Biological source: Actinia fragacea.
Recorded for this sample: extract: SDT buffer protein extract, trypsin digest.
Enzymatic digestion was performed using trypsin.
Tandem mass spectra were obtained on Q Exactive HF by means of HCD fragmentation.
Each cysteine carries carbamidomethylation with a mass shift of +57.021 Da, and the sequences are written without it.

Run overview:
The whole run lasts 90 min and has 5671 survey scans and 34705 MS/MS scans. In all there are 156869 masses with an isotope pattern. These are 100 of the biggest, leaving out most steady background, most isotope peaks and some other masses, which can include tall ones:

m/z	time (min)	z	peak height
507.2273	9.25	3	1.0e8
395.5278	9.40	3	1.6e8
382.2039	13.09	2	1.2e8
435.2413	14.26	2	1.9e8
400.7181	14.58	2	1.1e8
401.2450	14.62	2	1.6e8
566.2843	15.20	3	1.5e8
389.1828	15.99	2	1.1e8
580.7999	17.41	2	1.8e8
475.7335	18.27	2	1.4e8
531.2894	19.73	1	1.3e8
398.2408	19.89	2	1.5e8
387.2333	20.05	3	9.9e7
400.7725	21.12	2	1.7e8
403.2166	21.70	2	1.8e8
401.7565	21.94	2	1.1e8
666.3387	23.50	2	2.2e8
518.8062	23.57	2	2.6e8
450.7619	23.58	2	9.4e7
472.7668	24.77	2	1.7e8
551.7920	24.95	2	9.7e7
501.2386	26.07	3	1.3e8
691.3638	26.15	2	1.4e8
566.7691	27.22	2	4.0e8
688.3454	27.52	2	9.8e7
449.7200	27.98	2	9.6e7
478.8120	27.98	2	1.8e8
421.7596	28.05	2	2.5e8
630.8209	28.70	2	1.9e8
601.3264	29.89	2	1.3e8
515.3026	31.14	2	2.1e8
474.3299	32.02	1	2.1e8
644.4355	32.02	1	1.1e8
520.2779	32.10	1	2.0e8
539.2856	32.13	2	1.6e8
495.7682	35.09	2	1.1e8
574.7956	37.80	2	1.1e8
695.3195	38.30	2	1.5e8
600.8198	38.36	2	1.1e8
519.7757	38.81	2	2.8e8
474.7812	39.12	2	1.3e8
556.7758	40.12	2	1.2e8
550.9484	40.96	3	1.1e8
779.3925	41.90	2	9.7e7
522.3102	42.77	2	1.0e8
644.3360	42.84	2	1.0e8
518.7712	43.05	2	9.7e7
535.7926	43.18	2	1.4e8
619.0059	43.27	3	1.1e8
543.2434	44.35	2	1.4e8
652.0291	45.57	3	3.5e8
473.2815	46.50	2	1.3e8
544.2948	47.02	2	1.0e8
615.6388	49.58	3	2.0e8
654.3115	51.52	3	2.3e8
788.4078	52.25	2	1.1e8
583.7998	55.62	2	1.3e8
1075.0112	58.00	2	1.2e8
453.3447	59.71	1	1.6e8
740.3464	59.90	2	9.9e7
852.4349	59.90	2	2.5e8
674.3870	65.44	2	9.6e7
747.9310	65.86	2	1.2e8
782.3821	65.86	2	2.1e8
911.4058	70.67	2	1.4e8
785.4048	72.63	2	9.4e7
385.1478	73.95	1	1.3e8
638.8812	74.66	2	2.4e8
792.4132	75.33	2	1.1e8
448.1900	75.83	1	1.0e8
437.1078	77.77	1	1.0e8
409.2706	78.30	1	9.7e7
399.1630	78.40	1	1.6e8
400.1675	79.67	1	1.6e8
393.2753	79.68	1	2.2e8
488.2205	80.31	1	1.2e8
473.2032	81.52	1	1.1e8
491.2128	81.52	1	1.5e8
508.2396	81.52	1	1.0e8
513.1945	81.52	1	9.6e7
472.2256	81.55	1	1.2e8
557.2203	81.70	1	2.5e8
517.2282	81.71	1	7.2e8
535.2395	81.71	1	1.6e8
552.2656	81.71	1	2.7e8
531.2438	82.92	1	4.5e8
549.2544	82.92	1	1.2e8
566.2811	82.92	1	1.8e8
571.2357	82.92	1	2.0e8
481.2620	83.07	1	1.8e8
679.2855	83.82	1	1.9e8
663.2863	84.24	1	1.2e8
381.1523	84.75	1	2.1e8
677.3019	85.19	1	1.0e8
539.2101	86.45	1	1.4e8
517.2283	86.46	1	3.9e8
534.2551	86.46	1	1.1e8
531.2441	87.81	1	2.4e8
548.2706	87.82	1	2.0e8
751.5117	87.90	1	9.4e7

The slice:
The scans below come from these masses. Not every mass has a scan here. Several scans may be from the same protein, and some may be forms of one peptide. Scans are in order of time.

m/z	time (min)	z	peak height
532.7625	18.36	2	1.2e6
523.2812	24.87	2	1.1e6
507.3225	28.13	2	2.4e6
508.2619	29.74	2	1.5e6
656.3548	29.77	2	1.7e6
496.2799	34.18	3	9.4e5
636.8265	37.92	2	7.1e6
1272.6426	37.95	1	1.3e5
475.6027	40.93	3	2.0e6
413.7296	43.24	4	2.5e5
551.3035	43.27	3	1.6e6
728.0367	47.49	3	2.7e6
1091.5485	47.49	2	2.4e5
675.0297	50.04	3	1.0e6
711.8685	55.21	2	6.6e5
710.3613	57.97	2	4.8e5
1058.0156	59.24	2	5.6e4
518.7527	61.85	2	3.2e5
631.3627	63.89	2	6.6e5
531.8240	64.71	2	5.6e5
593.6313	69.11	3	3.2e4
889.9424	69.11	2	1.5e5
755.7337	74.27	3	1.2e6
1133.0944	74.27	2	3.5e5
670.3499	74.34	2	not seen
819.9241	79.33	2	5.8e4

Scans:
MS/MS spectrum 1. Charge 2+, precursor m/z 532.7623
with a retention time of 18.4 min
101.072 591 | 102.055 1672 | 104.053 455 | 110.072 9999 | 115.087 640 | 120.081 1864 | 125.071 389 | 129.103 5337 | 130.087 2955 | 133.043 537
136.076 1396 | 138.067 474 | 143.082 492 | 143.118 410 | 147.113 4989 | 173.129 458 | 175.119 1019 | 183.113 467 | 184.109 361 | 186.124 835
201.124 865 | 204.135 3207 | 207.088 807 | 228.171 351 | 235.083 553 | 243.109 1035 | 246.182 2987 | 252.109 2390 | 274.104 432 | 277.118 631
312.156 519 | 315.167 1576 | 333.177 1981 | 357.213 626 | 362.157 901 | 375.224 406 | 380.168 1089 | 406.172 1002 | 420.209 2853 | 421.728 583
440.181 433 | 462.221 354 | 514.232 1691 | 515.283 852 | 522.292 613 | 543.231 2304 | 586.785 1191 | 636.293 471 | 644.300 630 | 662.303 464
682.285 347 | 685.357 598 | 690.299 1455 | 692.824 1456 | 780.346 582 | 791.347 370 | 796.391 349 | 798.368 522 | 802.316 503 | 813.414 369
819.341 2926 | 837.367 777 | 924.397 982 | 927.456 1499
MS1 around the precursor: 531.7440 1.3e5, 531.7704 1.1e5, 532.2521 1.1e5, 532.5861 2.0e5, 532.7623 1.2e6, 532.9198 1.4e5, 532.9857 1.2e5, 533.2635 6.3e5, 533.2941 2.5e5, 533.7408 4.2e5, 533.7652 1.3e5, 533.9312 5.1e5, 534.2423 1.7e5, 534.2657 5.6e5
Peak identities: immonium Q (101.072), immonium E (102.055), immonium H (110.072), immonium F (120.081), y1-18 (129.103), y1-17 (130.087), immonium Y (136.076), y1 (147.113), y2-18 (228.171), b2-17 (235.083), int NQ (243.109), y2 (246.182), b2 (252.109), int FE (277.118), y3-18 (357.213), b3-18 (362.157), y3 (375.224), b3 (380.168), int NQY (406.172), int YFE (440.181), y4 (522.292), b4 (543.231), a5 (662.303), y5 (685.357), b5 (690.299), a6 (791.347), y6-17 (796.391), b6-17 (802.316), y6 (813.414), b6 (819.341), y7 (927.456)
Top hit: HNQYFEVK
Chance of being right: 99%
Source protein: CD109 antigen (LOC116299474, A0A6P8I7L3, Actinia tenebrosa)

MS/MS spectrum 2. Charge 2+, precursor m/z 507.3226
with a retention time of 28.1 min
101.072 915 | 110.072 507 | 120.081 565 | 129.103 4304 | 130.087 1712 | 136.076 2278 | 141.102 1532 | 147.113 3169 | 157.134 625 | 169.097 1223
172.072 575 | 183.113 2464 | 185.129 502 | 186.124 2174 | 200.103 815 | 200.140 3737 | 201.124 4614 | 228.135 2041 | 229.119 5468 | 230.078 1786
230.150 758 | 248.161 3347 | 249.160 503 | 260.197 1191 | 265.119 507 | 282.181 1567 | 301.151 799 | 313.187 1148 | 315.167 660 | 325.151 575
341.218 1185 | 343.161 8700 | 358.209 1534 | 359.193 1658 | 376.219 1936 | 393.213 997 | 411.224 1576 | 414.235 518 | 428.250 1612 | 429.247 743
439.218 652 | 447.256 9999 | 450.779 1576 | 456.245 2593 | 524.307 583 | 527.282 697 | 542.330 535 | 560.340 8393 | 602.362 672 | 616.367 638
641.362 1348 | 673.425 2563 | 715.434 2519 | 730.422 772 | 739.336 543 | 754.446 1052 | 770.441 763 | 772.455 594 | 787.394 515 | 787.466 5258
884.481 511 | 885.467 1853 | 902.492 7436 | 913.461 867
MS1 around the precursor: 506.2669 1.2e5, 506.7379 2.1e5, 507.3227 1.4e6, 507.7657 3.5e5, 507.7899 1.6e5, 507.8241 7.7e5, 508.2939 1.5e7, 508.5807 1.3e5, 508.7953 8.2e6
Peak identities: immonium Q (101.072), y1-18 (129.103), y1-17 (130.087), y1 (147.113), y2 (260.197), b3 (341.218), y8(2+) (450.779), y5-18 (542.330), y5 (560.340), y6 (673.425), b7 (754.446)
Top hit: IQVLAQTLK
Chance of being right: 30%
Other contenders: LKVGDQLLK (prob. 30%)

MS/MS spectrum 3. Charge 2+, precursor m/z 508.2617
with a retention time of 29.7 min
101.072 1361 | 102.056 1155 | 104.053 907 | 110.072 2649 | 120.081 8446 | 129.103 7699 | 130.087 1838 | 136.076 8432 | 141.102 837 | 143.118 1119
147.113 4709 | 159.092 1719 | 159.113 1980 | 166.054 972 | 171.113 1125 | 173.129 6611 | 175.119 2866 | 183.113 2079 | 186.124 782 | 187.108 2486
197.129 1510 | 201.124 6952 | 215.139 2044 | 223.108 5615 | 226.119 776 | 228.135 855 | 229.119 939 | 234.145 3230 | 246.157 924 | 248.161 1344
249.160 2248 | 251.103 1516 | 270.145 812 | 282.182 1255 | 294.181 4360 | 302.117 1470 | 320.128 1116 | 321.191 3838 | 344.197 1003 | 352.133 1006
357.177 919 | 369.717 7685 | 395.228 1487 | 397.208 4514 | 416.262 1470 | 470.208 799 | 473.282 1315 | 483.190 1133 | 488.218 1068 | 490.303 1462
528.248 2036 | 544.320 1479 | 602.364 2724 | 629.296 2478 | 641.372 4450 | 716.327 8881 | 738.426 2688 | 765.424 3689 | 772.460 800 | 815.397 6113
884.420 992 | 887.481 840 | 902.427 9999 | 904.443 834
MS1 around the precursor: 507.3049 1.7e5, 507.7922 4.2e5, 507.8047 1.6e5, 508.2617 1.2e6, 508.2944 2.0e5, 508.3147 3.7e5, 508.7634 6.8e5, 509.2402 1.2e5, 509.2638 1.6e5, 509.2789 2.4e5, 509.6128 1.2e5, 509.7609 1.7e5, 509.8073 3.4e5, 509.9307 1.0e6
Peak identities: immonium M (104.053), y1-18 (129.103), y1-17 (130.087), immonium Y (136.076), y1 (147.113), int SV-28 (159.113), a2 (173.129), b2-18 (183.113), int SV (187.108), b2 (201.124), int YS-28 (223.108), y2 (234.145), int YS (251.103), b3-18 (282.182), int STM-18 (302.117), int STM (320.128), y3 (397.208), int STMY (483.190), y4 (528.248), y5 (629.296), y6 (716.327), y7 (815.397), y8-18 (884.420), y8 (902.427)
Top hit: ISVSTMYSK
Chance of being right: 99%
Source protein: CD109 antigen (LOC116299474, A0A6P8I7L3, Actinia tenebrosa)

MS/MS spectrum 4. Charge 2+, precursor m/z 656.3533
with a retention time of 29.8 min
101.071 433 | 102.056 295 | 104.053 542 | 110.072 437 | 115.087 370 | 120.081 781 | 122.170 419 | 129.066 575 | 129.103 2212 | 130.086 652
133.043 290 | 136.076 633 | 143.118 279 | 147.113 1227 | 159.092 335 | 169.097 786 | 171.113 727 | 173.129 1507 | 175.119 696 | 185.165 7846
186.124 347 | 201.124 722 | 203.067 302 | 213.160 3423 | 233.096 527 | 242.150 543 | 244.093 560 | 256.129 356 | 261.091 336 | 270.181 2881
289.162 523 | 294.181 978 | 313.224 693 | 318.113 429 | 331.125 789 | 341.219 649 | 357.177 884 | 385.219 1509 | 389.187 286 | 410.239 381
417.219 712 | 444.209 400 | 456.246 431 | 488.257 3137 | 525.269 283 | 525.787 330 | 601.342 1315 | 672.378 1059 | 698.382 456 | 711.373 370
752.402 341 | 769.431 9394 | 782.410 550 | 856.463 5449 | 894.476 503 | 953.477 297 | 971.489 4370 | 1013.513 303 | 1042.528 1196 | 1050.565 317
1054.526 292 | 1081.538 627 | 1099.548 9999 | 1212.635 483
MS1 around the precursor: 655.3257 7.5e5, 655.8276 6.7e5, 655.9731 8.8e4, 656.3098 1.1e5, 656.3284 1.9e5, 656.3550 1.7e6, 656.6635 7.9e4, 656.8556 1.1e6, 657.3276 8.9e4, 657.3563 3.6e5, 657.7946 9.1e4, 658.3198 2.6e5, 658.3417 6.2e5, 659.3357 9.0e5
Peak identities: immonium Q (101.071), int GA (129.066), int LG-28 (143.118), int PA (169.097), int LG (171.113), y1 (175.119), a2 (185.165), int DS (203.067), b2 (213.160), int LGA (242.150), int GAD (244.093), int SPA (256.129), b3 (270.181), y2 (289.162), a4 (313.224), int GADS (331.125), b4 (341.219), int LGAD (357.177), y7(2+) (385.219), y3 (417.219), b5 (456.246), y4 (488.257), b6-18 (525.269), y5 (601.342), y6 (672.378), b8 (711.373), y7-17 (752.402), y7 (769.431), y8 (856.463), y9-18 (953.477), y9 (971.489), y10 (1042.528), y11-18 (1081.538), y11 (1099.548), y12 (1212.635)
Top hit: VLGADSPAIAQNR
Chance of being right: 99%
Source protein: Aspartate aminotransferase (LOC116291719, A0A6P8HQA5, Actinia tenebrosa)

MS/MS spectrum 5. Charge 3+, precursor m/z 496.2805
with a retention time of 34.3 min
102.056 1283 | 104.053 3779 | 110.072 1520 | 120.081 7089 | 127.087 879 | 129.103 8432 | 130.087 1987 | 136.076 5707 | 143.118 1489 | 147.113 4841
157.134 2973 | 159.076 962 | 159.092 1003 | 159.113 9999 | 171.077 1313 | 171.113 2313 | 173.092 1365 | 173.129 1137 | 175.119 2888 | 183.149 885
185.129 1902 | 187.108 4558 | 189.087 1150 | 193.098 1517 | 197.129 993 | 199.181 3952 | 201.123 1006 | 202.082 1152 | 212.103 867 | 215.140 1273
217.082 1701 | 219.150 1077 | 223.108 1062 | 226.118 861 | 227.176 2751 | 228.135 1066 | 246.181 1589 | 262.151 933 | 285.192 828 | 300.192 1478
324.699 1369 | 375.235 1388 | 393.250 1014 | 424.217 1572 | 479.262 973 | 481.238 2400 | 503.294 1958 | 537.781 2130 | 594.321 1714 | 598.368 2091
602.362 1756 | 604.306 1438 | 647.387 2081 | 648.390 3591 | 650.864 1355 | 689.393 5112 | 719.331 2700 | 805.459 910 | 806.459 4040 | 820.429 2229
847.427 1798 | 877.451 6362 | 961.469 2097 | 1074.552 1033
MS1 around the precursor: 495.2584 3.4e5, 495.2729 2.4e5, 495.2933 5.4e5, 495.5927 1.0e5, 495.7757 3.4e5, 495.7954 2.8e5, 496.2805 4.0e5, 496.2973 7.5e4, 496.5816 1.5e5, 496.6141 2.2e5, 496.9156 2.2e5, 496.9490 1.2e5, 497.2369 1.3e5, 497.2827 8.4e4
Peak identities: a2 (159.113), y1 (175.119), b2 (187.108), y2 (262.151), b3 (300.192), y3 (375.235), y7(2+) (424.217), y8(2+) (481.238), y9(2+) (537.781), y10(2+) (594.321), y5 (604.306), y11(2+) (650.864), y6 (719.331), y7 (847.427), y8 (961.469), y9 (1074.552)
Top hit: SVLLLNKDNDISR
Chance of being right: 99%
Source protein: CD109 antigen (LOC116299474, A0A6P8I7L3, Actinia tenebrosa)

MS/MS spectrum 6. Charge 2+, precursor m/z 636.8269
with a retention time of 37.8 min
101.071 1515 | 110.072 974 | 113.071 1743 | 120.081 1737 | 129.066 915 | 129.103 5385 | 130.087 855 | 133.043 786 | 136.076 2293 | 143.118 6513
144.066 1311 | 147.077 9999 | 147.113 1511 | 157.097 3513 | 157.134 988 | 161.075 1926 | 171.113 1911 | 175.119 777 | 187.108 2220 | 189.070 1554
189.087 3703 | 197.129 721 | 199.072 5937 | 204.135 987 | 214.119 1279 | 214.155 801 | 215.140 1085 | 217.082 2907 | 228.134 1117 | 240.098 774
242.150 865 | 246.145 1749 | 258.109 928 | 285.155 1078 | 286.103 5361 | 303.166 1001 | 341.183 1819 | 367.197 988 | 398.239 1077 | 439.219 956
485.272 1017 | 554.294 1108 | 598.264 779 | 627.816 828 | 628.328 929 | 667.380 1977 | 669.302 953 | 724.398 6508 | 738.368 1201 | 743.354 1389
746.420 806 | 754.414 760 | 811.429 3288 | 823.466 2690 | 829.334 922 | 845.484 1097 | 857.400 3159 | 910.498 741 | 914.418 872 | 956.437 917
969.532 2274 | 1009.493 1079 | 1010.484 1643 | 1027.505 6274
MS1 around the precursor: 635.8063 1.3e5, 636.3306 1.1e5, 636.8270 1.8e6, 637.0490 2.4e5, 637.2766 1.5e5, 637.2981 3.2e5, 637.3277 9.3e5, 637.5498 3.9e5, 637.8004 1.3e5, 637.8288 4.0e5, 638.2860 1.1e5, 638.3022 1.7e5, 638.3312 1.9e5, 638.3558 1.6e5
Peak identities: y2-18 (129.066), y2 (147.077), a2 (189.087), b2-18 (199.072), int GVG (214.119), b2 (217.082), y3-18 (228.134), y3 (246.145), y4-18 (285.155), b3-18 (286.103), y4 (303.166), int PDK (341.183), y10(2+) (485.272), int PDKVN (554.294), prec-18(2+) (627.816), int PDKVNL (667.380), b7 (743.354), b8 (857.400), y10 (969.532), b10-18 (1009.493), b10-17 (1010.484), b10 (1027.505)
Top hit: DTSPDKVNLGVGA
Chance of being right: 99%
Source protein: Aspartate aminotransferase (LOC116291719, A0A6P8HQA5, Actinia tenebrosa)

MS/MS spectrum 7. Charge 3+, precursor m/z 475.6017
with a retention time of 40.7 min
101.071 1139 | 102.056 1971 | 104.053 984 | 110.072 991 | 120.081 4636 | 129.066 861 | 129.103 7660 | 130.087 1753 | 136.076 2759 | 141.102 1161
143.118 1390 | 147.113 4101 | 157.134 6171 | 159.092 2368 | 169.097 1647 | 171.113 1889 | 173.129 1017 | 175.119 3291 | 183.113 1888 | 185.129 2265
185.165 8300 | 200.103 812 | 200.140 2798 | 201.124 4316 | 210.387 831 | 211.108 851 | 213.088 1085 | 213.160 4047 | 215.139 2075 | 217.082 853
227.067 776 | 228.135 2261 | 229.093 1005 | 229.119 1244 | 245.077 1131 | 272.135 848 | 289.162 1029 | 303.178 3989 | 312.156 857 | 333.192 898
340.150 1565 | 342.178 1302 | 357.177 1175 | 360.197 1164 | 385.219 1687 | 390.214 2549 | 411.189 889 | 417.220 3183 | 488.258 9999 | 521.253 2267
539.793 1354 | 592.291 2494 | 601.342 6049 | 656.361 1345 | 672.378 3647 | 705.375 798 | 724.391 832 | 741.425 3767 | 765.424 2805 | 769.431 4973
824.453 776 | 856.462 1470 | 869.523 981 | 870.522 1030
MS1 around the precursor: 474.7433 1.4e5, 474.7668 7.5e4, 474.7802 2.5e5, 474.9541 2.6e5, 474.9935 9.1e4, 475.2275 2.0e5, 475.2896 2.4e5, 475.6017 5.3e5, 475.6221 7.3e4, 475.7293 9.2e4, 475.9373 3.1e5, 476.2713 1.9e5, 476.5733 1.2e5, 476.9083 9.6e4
Compared with scan 4, the neutral mass is about 113.09 Da heavier. Shared peaks include that scan's y2, y3, y4, y5, y6, y7, y7(2+) and y8. Moved by the same mass: that scan's b8 to 824.453 (b9 here).
Peak identities: immonium Q (101.071), y1 (175.119), a2 (185.165), b2 (213.160), y2-17 (272.135), y2 (289.162), int LGAD (357.177), y7(2+) (385.219), y3 (417.220), y4 (488.258), y5 (601.342), b7 (656.361), y6 (672.378), y7 (769.431), b9 (824.453), y8 (856.462)
Top hit: LVLGADSPAIAQNR
Chance of being right: 99%
Source protein: Aspartate aminotransferase (LOC116291719, A0A6P8HQA5, Actinia tenebrosa)

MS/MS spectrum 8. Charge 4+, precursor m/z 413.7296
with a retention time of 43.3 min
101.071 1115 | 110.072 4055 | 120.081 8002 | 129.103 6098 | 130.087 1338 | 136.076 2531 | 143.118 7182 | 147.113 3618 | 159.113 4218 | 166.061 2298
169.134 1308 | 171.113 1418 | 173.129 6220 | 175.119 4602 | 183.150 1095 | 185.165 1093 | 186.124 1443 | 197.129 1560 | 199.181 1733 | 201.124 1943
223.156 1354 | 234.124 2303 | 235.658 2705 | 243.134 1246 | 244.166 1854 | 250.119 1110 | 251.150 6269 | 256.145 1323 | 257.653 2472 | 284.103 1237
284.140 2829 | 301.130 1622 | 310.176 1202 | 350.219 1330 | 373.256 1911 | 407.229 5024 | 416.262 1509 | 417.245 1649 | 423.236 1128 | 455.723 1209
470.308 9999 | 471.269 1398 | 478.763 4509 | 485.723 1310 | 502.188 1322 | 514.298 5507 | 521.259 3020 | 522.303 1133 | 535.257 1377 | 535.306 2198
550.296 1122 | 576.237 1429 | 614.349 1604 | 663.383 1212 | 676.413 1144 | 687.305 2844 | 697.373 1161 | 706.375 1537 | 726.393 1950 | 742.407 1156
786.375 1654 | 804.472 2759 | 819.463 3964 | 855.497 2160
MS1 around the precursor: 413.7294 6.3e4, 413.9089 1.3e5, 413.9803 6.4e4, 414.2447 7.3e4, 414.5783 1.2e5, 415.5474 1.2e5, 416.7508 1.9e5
Peak identities: y1 (175.119), y4(2+) (235.658), y3 (373.256), y4 (470.308), b8(2+) (485.723), b4 (502.188), b9(2+) (535.257), b6 (687.305)
Top hit: RDDDGKPWVLPVVR
Chance of being right: 99%
Source protein: Aspartate aminotransferase (LOC116291719, A0A6P8HQA5, Actinia tenebrosa)

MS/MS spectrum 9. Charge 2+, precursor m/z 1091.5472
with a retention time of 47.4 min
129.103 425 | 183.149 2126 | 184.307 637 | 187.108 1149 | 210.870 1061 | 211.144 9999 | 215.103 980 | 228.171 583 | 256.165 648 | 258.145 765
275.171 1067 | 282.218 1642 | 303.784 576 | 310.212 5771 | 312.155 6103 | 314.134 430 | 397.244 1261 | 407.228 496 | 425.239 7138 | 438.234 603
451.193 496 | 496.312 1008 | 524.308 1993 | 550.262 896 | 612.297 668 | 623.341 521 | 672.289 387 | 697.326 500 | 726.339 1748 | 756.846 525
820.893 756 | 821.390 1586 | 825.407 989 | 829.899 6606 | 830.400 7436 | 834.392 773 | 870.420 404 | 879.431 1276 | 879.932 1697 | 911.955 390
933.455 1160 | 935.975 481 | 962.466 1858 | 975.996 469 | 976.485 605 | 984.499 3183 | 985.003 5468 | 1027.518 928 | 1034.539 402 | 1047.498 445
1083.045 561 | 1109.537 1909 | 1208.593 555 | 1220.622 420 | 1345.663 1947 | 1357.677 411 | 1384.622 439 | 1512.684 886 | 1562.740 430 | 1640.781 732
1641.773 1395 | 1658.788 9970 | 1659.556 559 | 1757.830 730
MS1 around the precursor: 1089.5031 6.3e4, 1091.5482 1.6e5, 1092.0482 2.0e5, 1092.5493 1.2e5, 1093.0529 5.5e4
Peak identities: y1-18 (129.103), int PL-28 (183.149), a2 (187.108), int PL (211.144), b2 (215.103), y2-17 (258.145), y2 (275.171), int VPL (310.212), b3 (312.155), int PTD (314.134), a4 (397.244), b4-18 (407.228), b4 (425.239), y3 (438.234), int PTDH (451.193), a5 (496.312), b5 (524.308), int PTDHV (550.262), y5 (612.297), int PLVPTD (623.341), int PTDHVF (697.326), y6 (726.339), y14-17(2+) (821.390), y7 (825.407), y14(2+) (829.899), y14(2+) iso1 (830.400), y15-18(2+) (870.420), y15(2+) (879.431), y15(2+) iso1 (879.932), y16(2+) (935.975), y8 (962.466), y17-17(2+) (975.996), y17(2+) (984.499), y17(2+) iso1 (985.003), prec-17(2+) (1083.045), y9 (1109.537), y10 (1208.593), b11 (1220.622), y11 (1345.663), b12 (1357.677), y14-17 (1641.773), y14 (1658.788)
Top hit: DVPLVPTDHVFHVNSSYQK
Chance of being right: 90%
Source protein: Aspartate aminotransferase (LOC116291719, A0A6P8HQA5, Actinia tenebrosa)

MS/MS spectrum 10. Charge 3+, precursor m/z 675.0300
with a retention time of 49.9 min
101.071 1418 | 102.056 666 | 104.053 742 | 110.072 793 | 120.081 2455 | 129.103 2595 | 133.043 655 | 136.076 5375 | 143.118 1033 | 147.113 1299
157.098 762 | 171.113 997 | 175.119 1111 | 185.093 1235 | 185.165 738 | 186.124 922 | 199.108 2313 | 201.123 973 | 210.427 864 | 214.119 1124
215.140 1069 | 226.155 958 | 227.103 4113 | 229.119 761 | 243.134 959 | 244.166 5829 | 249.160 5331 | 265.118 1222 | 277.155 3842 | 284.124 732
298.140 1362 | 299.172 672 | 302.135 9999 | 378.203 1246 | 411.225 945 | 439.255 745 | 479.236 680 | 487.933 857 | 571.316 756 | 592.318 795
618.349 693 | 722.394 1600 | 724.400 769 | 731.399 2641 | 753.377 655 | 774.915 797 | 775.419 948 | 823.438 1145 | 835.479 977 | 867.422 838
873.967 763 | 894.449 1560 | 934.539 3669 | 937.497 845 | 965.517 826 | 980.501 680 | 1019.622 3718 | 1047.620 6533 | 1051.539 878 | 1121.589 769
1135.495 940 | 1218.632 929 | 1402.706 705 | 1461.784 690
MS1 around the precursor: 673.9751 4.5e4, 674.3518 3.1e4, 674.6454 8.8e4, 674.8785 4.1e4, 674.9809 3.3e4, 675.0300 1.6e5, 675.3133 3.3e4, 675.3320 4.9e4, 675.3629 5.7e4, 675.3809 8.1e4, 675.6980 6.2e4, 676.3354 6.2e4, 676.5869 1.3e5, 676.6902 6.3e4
Peak identities: immonium Q (101.071), immonium E (102.056), immonium M (104.053), immonium H (110.072), y1-18 (129.103), immonium Y (136.076), y1 (147.113), int PS-28 (157.098), int TP-28 (171.113), int PS (185.093), int TP (199.108), y2-18 (226.155), int PE (227.103), y2 (244.166), a2 (249.160), int YT (265.118), b2 (277.155), int PEG (284.124), b3 (378.203), int HNQV (479.236), y11(2+) (618.349), y6 (722.394), y13(2+) (731.399), y14(2+) (774.915), y14(2+) iso1 (775.419), y15(2+) (823.438), y7 (835.479), y16(2+) (873.967), y8 (934.539), y13 (1461.784)
Top hit: IYTPSPEGMIVIHNQVPK
Chance of being right: 99%
Source protein: CD109 antigen (LOC116299474, A0A6P8I7L3, Actinia tenebrosa)

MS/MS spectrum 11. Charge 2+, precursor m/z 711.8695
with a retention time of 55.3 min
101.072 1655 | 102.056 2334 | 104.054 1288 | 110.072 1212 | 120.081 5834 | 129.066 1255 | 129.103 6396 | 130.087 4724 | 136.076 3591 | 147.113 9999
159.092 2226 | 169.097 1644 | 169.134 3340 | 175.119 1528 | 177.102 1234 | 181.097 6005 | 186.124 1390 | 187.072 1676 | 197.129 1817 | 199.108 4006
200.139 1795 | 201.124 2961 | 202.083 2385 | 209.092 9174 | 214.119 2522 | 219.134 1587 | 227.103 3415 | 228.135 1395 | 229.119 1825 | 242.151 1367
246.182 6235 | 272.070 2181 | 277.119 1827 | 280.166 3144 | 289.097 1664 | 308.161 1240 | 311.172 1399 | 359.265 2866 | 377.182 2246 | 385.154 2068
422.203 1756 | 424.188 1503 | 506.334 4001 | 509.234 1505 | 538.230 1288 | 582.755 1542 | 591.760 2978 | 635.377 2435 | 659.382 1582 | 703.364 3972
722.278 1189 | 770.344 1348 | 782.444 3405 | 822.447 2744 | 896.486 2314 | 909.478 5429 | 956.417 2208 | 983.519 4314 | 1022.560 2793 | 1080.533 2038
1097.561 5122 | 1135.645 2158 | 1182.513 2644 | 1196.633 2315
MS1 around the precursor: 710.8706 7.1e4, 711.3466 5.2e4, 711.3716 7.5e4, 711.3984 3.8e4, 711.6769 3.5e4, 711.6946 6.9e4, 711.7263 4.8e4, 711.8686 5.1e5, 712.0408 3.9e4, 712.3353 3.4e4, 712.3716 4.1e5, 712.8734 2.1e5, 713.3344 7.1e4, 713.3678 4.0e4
Peak identities: nothing assigned
Top hit: not identified

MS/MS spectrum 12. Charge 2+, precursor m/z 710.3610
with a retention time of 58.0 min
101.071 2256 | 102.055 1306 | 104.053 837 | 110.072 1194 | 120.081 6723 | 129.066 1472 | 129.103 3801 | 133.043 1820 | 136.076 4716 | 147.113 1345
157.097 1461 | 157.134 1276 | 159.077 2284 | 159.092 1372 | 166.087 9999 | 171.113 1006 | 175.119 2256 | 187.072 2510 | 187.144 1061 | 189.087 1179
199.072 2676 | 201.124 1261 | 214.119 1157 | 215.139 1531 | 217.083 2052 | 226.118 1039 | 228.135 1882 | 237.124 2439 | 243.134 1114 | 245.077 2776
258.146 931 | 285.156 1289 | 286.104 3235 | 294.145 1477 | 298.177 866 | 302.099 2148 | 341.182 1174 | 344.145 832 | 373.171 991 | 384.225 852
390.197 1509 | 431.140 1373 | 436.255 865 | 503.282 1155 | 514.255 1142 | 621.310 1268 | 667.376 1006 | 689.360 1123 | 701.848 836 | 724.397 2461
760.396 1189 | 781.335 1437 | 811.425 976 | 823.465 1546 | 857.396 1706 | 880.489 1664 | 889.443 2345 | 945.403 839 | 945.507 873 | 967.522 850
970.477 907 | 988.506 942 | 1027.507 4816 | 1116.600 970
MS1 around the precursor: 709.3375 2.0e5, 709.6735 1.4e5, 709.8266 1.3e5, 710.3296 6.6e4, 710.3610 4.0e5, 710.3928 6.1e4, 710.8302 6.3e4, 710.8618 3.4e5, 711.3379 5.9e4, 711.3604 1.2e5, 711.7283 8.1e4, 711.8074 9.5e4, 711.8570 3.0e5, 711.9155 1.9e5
Against scan 6, the neutral mass is about 147.07 Da heavier. The peaks in common include scan 6's b2, b8 and b10. Shifted by that mass: scan 6's y2 to 294.145 (y3 here), y10 to 1116.600 (y11 here).
Peak identities: immonium F (120.081), y1 (166.087), a2 (189.087), b2-18 (199.072), int GVG (214.119), b2 (217.083), int VGA (228.135), y2 (237.124), int NLG (285.156), b3-18 (286.104), y3 (294.145), int PDK (341.182), int VNLG (384.225), b10(2+) (514.255), int PDKVNL (667.376), prec-17(2+) (701.848), b8 (857.396), b9 (970.477), b10 (1027.507), y11 (1116.600)
Top hit: DTSPDKVNLGVGAF
Chance of being right: 99%
Source protein: Aspartate aminotransferase (LOC116291719, A0A6P8HQA5, Actinia tenebrosa)

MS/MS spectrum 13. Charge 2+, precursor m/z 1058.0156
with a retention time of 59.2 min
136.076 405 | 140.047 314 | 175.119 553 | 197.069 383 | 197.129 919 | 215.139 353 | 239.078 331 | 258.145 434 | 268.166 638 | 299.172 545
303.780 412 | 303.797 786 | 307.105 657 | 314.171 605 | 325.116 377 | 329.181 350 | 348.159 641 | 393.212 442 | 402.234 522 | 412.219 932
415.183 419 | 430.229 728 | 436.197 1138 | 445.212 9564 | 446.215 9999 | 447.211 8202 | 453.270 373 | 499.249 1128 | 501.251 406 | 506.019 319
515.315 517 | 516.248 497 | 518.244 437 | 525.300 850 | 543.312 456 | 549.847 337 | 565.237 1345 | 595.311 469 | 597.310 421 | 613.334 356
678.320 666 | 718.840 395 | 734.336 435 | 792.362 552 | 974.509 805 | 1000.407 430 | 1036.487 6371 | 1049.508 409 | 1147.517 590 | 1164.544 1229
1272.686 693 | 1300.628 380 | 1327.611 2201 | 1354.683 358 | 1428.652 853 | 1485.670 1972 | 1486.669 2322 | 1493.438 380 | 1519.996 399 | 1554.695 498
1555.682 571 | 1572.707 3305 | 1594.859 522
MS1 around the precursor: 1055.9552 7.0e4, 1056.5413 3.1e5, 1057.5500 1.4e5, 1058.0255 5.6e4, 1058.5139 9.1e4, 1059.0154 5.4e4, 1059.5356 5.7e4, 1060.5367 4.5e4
Peak identities: nothing assigned
Top hit: unknown

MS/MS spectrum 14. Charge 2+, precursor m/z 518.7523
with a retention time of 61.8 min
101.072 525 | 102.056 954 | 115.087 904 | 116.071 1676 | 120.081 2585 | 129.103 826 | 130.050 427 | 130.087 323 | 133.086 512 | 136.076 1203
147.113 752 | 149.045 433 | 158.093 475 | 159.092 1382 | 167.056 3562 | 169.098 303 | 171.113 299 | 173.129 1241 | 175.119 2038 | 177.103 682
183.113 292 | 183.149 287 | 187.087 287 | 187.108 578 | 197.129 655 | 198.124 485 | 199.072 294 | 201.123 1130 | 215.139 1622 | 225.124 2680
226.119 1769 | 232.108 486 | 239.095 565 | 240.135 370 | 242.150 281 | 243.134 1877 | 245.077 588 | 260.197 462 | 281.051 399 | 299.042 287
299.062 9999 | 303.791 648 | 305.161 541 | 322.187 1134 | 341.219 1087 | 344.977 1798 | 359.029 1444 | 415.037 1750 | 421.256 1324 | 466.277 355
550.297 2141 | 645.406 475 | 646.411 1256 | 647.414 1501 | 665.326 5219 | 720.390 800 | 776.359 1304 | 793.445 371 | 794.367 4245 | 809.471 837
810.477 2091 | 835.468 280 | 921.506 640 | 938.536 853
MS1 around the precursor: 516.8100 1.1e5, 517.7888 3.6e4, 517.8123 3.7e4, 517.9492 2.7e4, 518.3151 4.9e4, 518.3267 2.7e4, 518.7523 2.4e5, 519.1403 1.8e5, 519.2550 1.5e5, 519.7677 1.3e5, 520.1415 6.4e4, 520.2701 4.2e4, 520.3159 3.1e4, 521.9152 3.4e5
Peak identities: a1 (102.056), immonium F (120.081), b1 (130.050), y1-17 (158.093), y1 (175.119), a2 (215.139), b2-18 (225.124), b2 (243.134), y2-17 (305.161), y2 (322.187), y3 (421.256), y4 (550.297), y5 (665.326), y6-18 (776.359), y6 (794.367)
Top hit: (+42.01)-SLEDEVFR
Chance of being right: 99%
Source protein: Transcription elongation factor (LOC116297797, A0A6P8I005, Actinia tenebrosa)

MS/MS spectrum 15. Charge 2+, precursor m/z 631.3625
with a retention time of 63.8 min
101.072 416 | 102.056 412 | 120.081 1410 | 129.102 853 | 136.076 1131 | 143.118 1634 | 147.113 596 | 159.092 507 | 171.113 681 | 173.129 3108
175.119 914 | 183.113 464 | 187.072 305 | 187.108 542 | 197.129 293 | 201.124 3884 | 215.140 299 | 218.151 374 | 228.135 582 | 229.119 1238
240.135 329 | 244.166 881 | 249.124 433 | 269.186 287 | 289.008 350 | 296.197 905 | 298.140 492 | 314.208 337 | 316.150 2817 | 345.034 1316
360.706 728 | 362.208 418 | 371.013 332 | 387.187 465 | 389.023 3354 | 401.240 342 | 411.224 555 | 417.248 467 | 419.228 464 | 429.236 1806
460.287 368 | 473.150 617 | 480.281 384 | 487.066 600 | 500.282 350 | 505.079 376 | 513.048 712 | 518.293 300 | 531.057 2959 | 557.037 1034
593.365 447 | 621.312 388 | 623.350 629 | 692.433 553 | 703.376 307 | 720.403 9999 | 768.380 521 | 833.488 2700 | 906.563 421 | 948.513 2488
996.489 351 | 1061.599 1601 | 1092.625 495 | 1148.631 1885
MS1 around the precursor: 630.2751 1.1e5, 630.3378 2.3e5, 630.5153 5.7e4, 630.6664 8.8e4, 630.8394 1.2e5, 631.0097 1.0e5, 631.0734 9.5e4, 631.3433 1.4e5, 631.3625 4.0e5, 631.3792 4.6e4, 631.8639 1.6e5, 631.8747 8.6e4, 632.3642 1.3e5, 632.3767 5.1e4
Peak identities: immonium Y (136.076), a2 (173.129), y1 (175.119), b2-18 (183.113), int SV (187.108), b2 (201.124), int LD (229.119), b3-18 (296.197), int SLD-18 (298.140), b3 (314.208), int SLD (316.150), y6(2+) (360.706), a4 (401.240), b4-18 (411.224), y7(2+) (417.248), b4 (429.236), y4 (460.287), y5 (623.350), y6-17 (703.376), y6 (720.403), y7 (833.488), y8 (948.513), y9 (1061.599), y10 (1148.631)
Top hit: ISLDLPYSVVR
Chance of being right: 99%
Source protein: CD109 antigen (LOC116299474, A0A6P8I7L3, Actinia tenebrosa)

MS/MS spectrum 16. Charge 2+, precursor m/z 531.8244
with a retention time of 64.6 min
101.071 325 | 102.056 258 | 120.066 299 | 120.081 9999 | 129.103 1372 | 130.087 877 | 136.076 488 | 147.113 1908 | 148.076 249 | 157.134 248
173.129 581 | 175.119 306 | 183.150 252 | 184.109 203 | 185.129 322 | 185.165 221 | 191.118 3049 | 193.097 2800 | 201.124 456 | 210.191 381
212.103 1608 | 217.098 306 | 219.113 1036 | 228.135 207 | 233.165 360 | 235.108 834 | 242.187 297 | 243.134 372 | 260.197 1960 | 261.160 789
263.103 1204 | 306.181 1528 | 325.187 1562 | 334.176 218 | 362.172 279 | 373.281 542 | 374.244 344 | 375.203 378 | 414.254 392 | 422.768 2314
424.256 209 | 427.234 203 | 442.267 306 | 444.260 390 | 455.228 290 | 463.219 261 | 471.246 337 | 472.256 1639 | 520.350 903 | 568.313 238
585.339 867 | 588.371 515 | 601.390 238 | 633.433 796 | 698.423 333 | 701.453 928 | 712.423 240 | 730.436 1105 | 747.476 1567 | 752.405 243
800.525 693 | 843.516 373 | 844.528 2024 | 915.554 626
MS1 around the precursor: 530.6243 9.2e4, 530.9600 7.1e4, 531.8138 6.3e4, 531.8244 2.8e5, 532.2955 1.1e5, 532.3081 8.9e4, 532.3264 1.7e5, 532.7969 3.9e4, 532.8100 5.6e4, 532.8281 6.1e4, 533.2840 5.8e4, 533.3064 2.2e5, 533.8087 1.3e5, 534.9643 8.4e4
Peak identities: immonium F (120.081), y1-18 (129.103), y1-17 (130.087), y1 (147.113), int PN-28 (184.109), a2 (191.118), int PN (212.103), b2 (219.113), int NI (228.135), int IF-28 (233.165), y2-18 (242.187), y2 (260.197), int IF (261.160), int PNI (325.187), y3 (373.281), y6(2+) (374.244), int NIF (375.203), y7-17(2+) (414.254), y7(2+) (422.768), int PNIF (472.256), y4 (520.350), int PNIFI (585.339), y5 (633.433), int PNIFIL (698.423), y6 (747.476), y7 (844.528)
Top hit: FAPNIFILK
Chance of being right: 99%
Source protein: CD109 antigen (LOC116299474, A0A6P8I7L3, Actinia tenebrosa)

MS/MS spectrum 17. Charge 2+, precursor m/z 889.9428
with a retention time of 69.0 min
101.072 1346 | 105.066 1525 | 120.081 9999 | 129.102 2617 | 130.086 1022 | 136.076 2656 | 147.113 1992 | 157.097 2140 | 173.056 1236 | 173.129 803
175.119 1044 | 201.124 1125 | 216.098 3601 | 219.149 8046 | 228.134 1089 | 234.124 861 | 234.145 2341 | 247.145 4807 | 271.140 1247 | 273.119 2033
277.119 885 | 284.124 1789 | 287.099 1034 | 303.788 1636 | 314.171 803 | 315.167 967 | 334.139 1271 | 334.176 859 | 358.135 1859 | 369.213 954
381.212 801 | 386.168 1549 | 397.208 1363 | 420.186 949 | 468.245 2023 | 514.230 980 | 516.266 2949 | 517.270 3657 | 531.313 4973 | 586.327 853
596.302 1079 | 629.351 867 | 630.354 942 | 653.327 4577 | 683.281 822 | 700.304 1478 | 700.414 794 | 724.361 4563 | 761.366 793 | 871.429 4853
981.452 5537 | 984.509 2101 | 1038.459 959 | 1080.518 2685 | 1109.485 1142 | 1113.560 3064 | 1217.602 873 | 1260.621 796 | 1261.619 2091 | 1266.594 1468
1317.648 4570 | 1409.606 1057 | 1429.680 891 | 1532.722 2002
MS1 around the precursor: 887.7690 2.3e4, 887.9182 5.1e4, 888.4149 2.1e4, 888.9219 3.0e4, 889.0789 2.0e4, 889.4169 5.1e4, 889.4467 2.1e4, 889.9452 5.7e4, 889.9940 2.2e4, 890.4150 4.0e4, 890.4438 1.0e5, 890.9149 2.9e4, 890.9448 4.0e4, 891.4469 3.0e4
Peak identities: immonium Q (101.072), immonium F (120.081), y1-18 (129.102), y1-17 (130.086), y1 (147.113), int SQ (216.098), a2 (219.149), y2 (234.145), b2 (247.145), int SQG (273.119), int FE (277.119), int VSQ (315.167), int GFE (334.139), b3 (334.176), y3 (381.212), int SQGF (420.186), y4 (468.245), y5 (596.302), y6 (653.327), y7 (724.361), y8 (871.429), y9 (984.509), y10 (1113.560), y11 (1260.621), y12 (1317.648), y14 (1532.722)
Top hit: FVSQGFELFAGQSFSK
Chance of being right: 99%
Source protein: Aspartate aminotransferase (LOC116291719, A0A6P8HQA5, Actinia tenebrosa)

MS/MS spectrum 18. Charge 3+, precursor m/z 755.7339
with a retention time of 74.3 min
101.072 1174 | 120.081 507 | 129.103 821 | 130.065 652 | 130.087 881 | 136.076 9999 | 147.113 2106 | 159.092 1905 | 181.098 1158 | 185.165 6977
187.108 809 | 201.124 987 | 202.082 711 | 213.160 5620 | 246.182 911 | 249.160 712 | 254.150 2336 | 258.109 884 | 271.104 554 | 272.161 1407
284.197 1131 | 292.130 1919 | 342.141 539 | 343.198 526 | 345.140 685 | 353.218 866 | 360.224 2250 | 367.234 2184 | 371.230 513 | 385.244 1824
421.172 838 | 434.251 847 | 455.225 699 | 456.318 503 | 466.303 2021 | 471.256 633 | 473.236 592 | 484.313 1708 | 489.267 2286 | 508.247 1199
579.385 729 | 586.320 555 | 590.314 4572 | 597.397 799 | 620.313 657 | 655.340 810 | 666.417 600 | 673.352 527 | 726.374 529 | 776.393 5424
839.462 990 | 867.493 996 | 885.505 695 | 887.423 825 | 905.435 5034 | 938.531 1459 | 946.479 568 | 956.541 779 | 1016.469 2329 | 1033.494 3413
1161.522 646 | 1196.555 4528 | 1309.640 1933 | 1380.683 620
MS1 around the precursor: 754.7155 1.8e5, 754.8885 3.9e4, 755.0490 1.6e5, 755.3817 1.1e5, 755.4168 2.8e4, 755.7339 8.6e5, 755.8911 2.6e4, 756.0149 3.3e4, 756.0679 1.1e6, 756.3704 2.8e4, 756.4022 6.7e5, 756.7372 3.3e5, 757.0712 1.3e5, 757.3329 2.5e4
Peak identities: y1-18 (129.103), y1-17 (130.087), immonium Y (136.076), y1 (147.113), immonium W (159.092), a2 (185.165), int TV (201.124), int SN (202.082), b2 (213.160), y2 (246.182), int VAT-18 (254.150), int VAT (272.161), b3 (284.197), y3-17 (343.198), y3 (360.224), b4-18 (367.234), int VATV (371.230), b4 (385.244), a5 (456.318), b5-18 (466.303), y4-18 (471.256), b5 (484.313), y4 (489.267), b6-18 (579.385), b6 (597.397), b7-18 (666.417), b9-18 (867.493), b9 (885.505), b10-18 (938.531), b10 (956.541)
Top hit: IVATVLSNSALYQ(+0.98)EWVENVK isolated at M+1
Chance of being right: 85%
Other contenders: IVATVLSNSALYQEWVENVK isolated at M+2 (prob. 5%)
Source protein: Aspartate aminotransferase (LOC116291719, A0A6P8HQA5, Actinia tenebrosa)

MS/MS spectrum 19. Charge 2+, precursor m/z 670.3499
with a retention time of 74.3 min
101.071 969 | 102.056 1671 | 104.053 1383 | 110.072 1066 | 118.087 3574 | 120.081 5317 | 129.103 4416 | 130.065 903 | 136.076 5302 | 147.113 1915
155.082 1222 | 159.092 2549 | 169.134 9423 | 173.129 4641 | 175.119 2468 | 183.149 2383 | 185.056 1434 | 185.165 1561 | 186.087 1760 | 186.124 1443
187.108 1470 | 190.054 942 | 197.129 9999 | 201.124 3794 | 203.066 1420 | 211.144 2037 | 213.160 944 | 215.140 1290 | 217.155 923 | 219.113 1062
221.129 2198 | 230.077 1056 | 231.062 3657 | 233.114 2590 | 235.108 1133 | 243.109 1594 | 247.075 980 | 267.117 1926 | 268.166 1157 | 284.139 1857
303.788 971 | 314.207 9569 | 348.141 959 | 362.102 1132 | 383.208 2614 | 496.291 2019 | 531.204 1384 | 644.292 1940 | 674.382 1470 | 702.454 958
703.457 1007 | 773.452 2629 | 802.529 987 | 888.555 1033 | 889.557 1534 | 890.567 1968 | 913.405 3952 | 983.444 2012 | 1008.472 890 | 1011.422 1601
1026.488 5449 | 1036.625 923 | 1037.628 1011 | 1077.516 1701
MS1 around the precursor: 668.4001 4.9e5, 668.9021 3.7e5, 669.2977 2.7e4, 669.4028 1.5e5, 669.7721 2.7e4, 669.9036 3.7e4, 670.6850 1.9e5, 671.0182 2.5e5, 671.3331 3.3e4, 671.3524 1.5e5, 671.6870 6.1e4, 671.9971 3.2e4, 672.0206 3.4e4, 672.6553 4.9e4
Peak identities: y1 (118.087), immonium W (159.092), a2 (203.066), y2 (217.155), b2 (231.062), y3 (314.207), int PWV (383.208), int PWVL (496.291), b5 (531.204), b8 (913.405), b9-18 (1008.472), b9 (1026.488)
Top hit: DDDGKPWVLPVV
Chance of being right: 99%
Source protein: Aspartate aminotransferase (LOC116291719, A0A6P8HQA5, Actinia tenebrosa)

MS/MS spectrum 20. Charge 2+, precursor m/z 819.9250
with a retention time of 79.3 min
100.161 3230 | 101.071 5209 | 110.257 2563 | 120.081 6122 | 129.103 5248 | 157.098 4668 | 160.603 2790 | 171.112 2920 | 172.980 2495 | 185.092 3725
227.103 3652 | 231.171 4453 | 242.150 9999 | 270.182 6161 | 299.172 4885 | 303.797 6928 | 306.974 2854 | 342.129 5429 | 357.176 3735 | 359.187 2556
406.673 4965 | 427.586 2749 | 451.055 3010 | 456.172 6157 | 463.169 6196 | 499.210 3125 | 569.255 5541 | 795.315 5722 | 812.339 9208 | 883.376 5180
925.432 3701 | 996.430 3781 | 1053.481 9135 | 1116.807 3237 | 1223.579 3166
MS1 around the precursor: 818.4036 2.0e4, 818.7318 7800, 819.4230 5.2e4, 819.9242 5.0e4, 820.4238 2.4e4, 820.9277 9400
Peak identities: nothing assigned
Top hit: unidentified

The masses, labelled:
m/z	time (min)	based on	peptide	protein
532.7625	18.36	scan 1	HNQYFEVK	CD109 antigen (A0A6P8I7L3)
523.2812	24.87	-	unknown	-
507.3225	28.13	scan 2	IQVLAQTLK (only a guess)	-
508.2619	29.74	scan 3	ISVSTMYSK	CD109 antigen (A0A6P8I7L3)
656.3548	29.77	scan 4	VLGADSPAIAQNR	Aspartate aminotransferase (A0A6P8HQA5)
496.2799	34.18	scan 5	SVLLLNKDNDISR	CD109 antigen (A0A6P8I7L3)
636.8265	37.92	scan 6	DTSPDKVNLGVGA	Aspartate aminotransferase (A0A6P8HQA5)
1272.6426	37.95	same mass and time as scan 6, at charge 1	DTSPDKVNLGVGA	Aspartate aminotransferase (A0A6P8HQA5)
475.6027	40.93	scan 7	LVLGADSPAIAQNR	Aspartate aminotransferase (A0A6P8HQA5)
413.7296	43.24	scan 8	RDDDGKPWVLPVVR	Aspartate aminotransferase (A0A6P8HQA5)
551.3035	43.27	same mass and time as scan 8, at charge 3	RDDDGKPWVLPVVR	Aspartate aminotransferase (A0A6P8HQA5)
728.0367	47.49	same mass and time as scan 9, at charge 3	DVPLVPTDHVFHVNSSYQK	Aspartate aminotransferase (A0A6P8HQA5)
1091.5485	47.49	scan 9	DVPLVPTDHVFHVNSSYQK	Aspartate aminotransferase (A0A6P8HQA5)
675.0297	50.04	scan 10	IYTPSPEGMIVIHNQVPK	CD109 antigen (A0A6P8I7L3)
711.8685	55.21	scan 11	unknown	-
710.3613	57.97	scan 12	DTSPDKVNLGVGAF	Aspartate aminotransferase (A0A6P8HQA5)
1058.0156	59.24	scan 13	unknown	-
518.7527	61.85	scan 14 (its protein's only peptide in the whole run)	(+42.01)-SLEDEVFR	Transcription elongation factor (A0A6P8I005) (rests on one peptide)
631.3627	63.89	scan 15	ISLDLPYSVVR	CD109 antigen (A0A6P8I7L3)
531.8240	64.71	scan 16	FAPNIFILK	CD109 antigen (A0A6P8I7L3)
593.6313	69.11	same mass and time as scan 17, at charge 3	FVSQGFELFAGQSFSK	Aspartate aminotransferase (A0A6P8HQA5)
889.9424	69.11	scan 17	FVSQGFELFAGQSFSK	Aspartate aminotransferase (A0A6P8HQA5)
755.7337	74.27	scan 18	IVATVLSNSALYQ(+0.98)EWVENVK isolated at M+1	Aspartate aminotransferase (A0A6P8HQA5)
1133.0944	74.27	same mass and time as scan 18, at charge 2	IVATVLSNSALYQ(+0.98)EWVENVK isolated at M+1	Aspartate aminotransferase (A0A6P8HQA5)
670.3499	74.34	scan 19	DDDGKPWVLPVV	Aspartate aminotransferase (A0A6P8HQA5)
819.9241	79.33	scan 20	unknown	-

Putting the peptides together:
- Scans 1, 3, 5, 10, 15 and 16: 6 peptides of CD109 antigen (LOC116299474, A0A6P8I7L3, Actinia tenebrosa). These scans cover residues 211-218, 386-394, 402-419, 587-599, 772-782 and 954-962 of its 1492 residues.
- Scans 4, 6, 7, 8, 9, 12, 17, 18 and 19: 9 peptides of Aspartate aminotransferase (LOC116291719, A0A6P8HQA5, Actinia tenebrosa). These scans cover residues 10-56, 91-104, 244-259 and 306-325 of its 413 residues.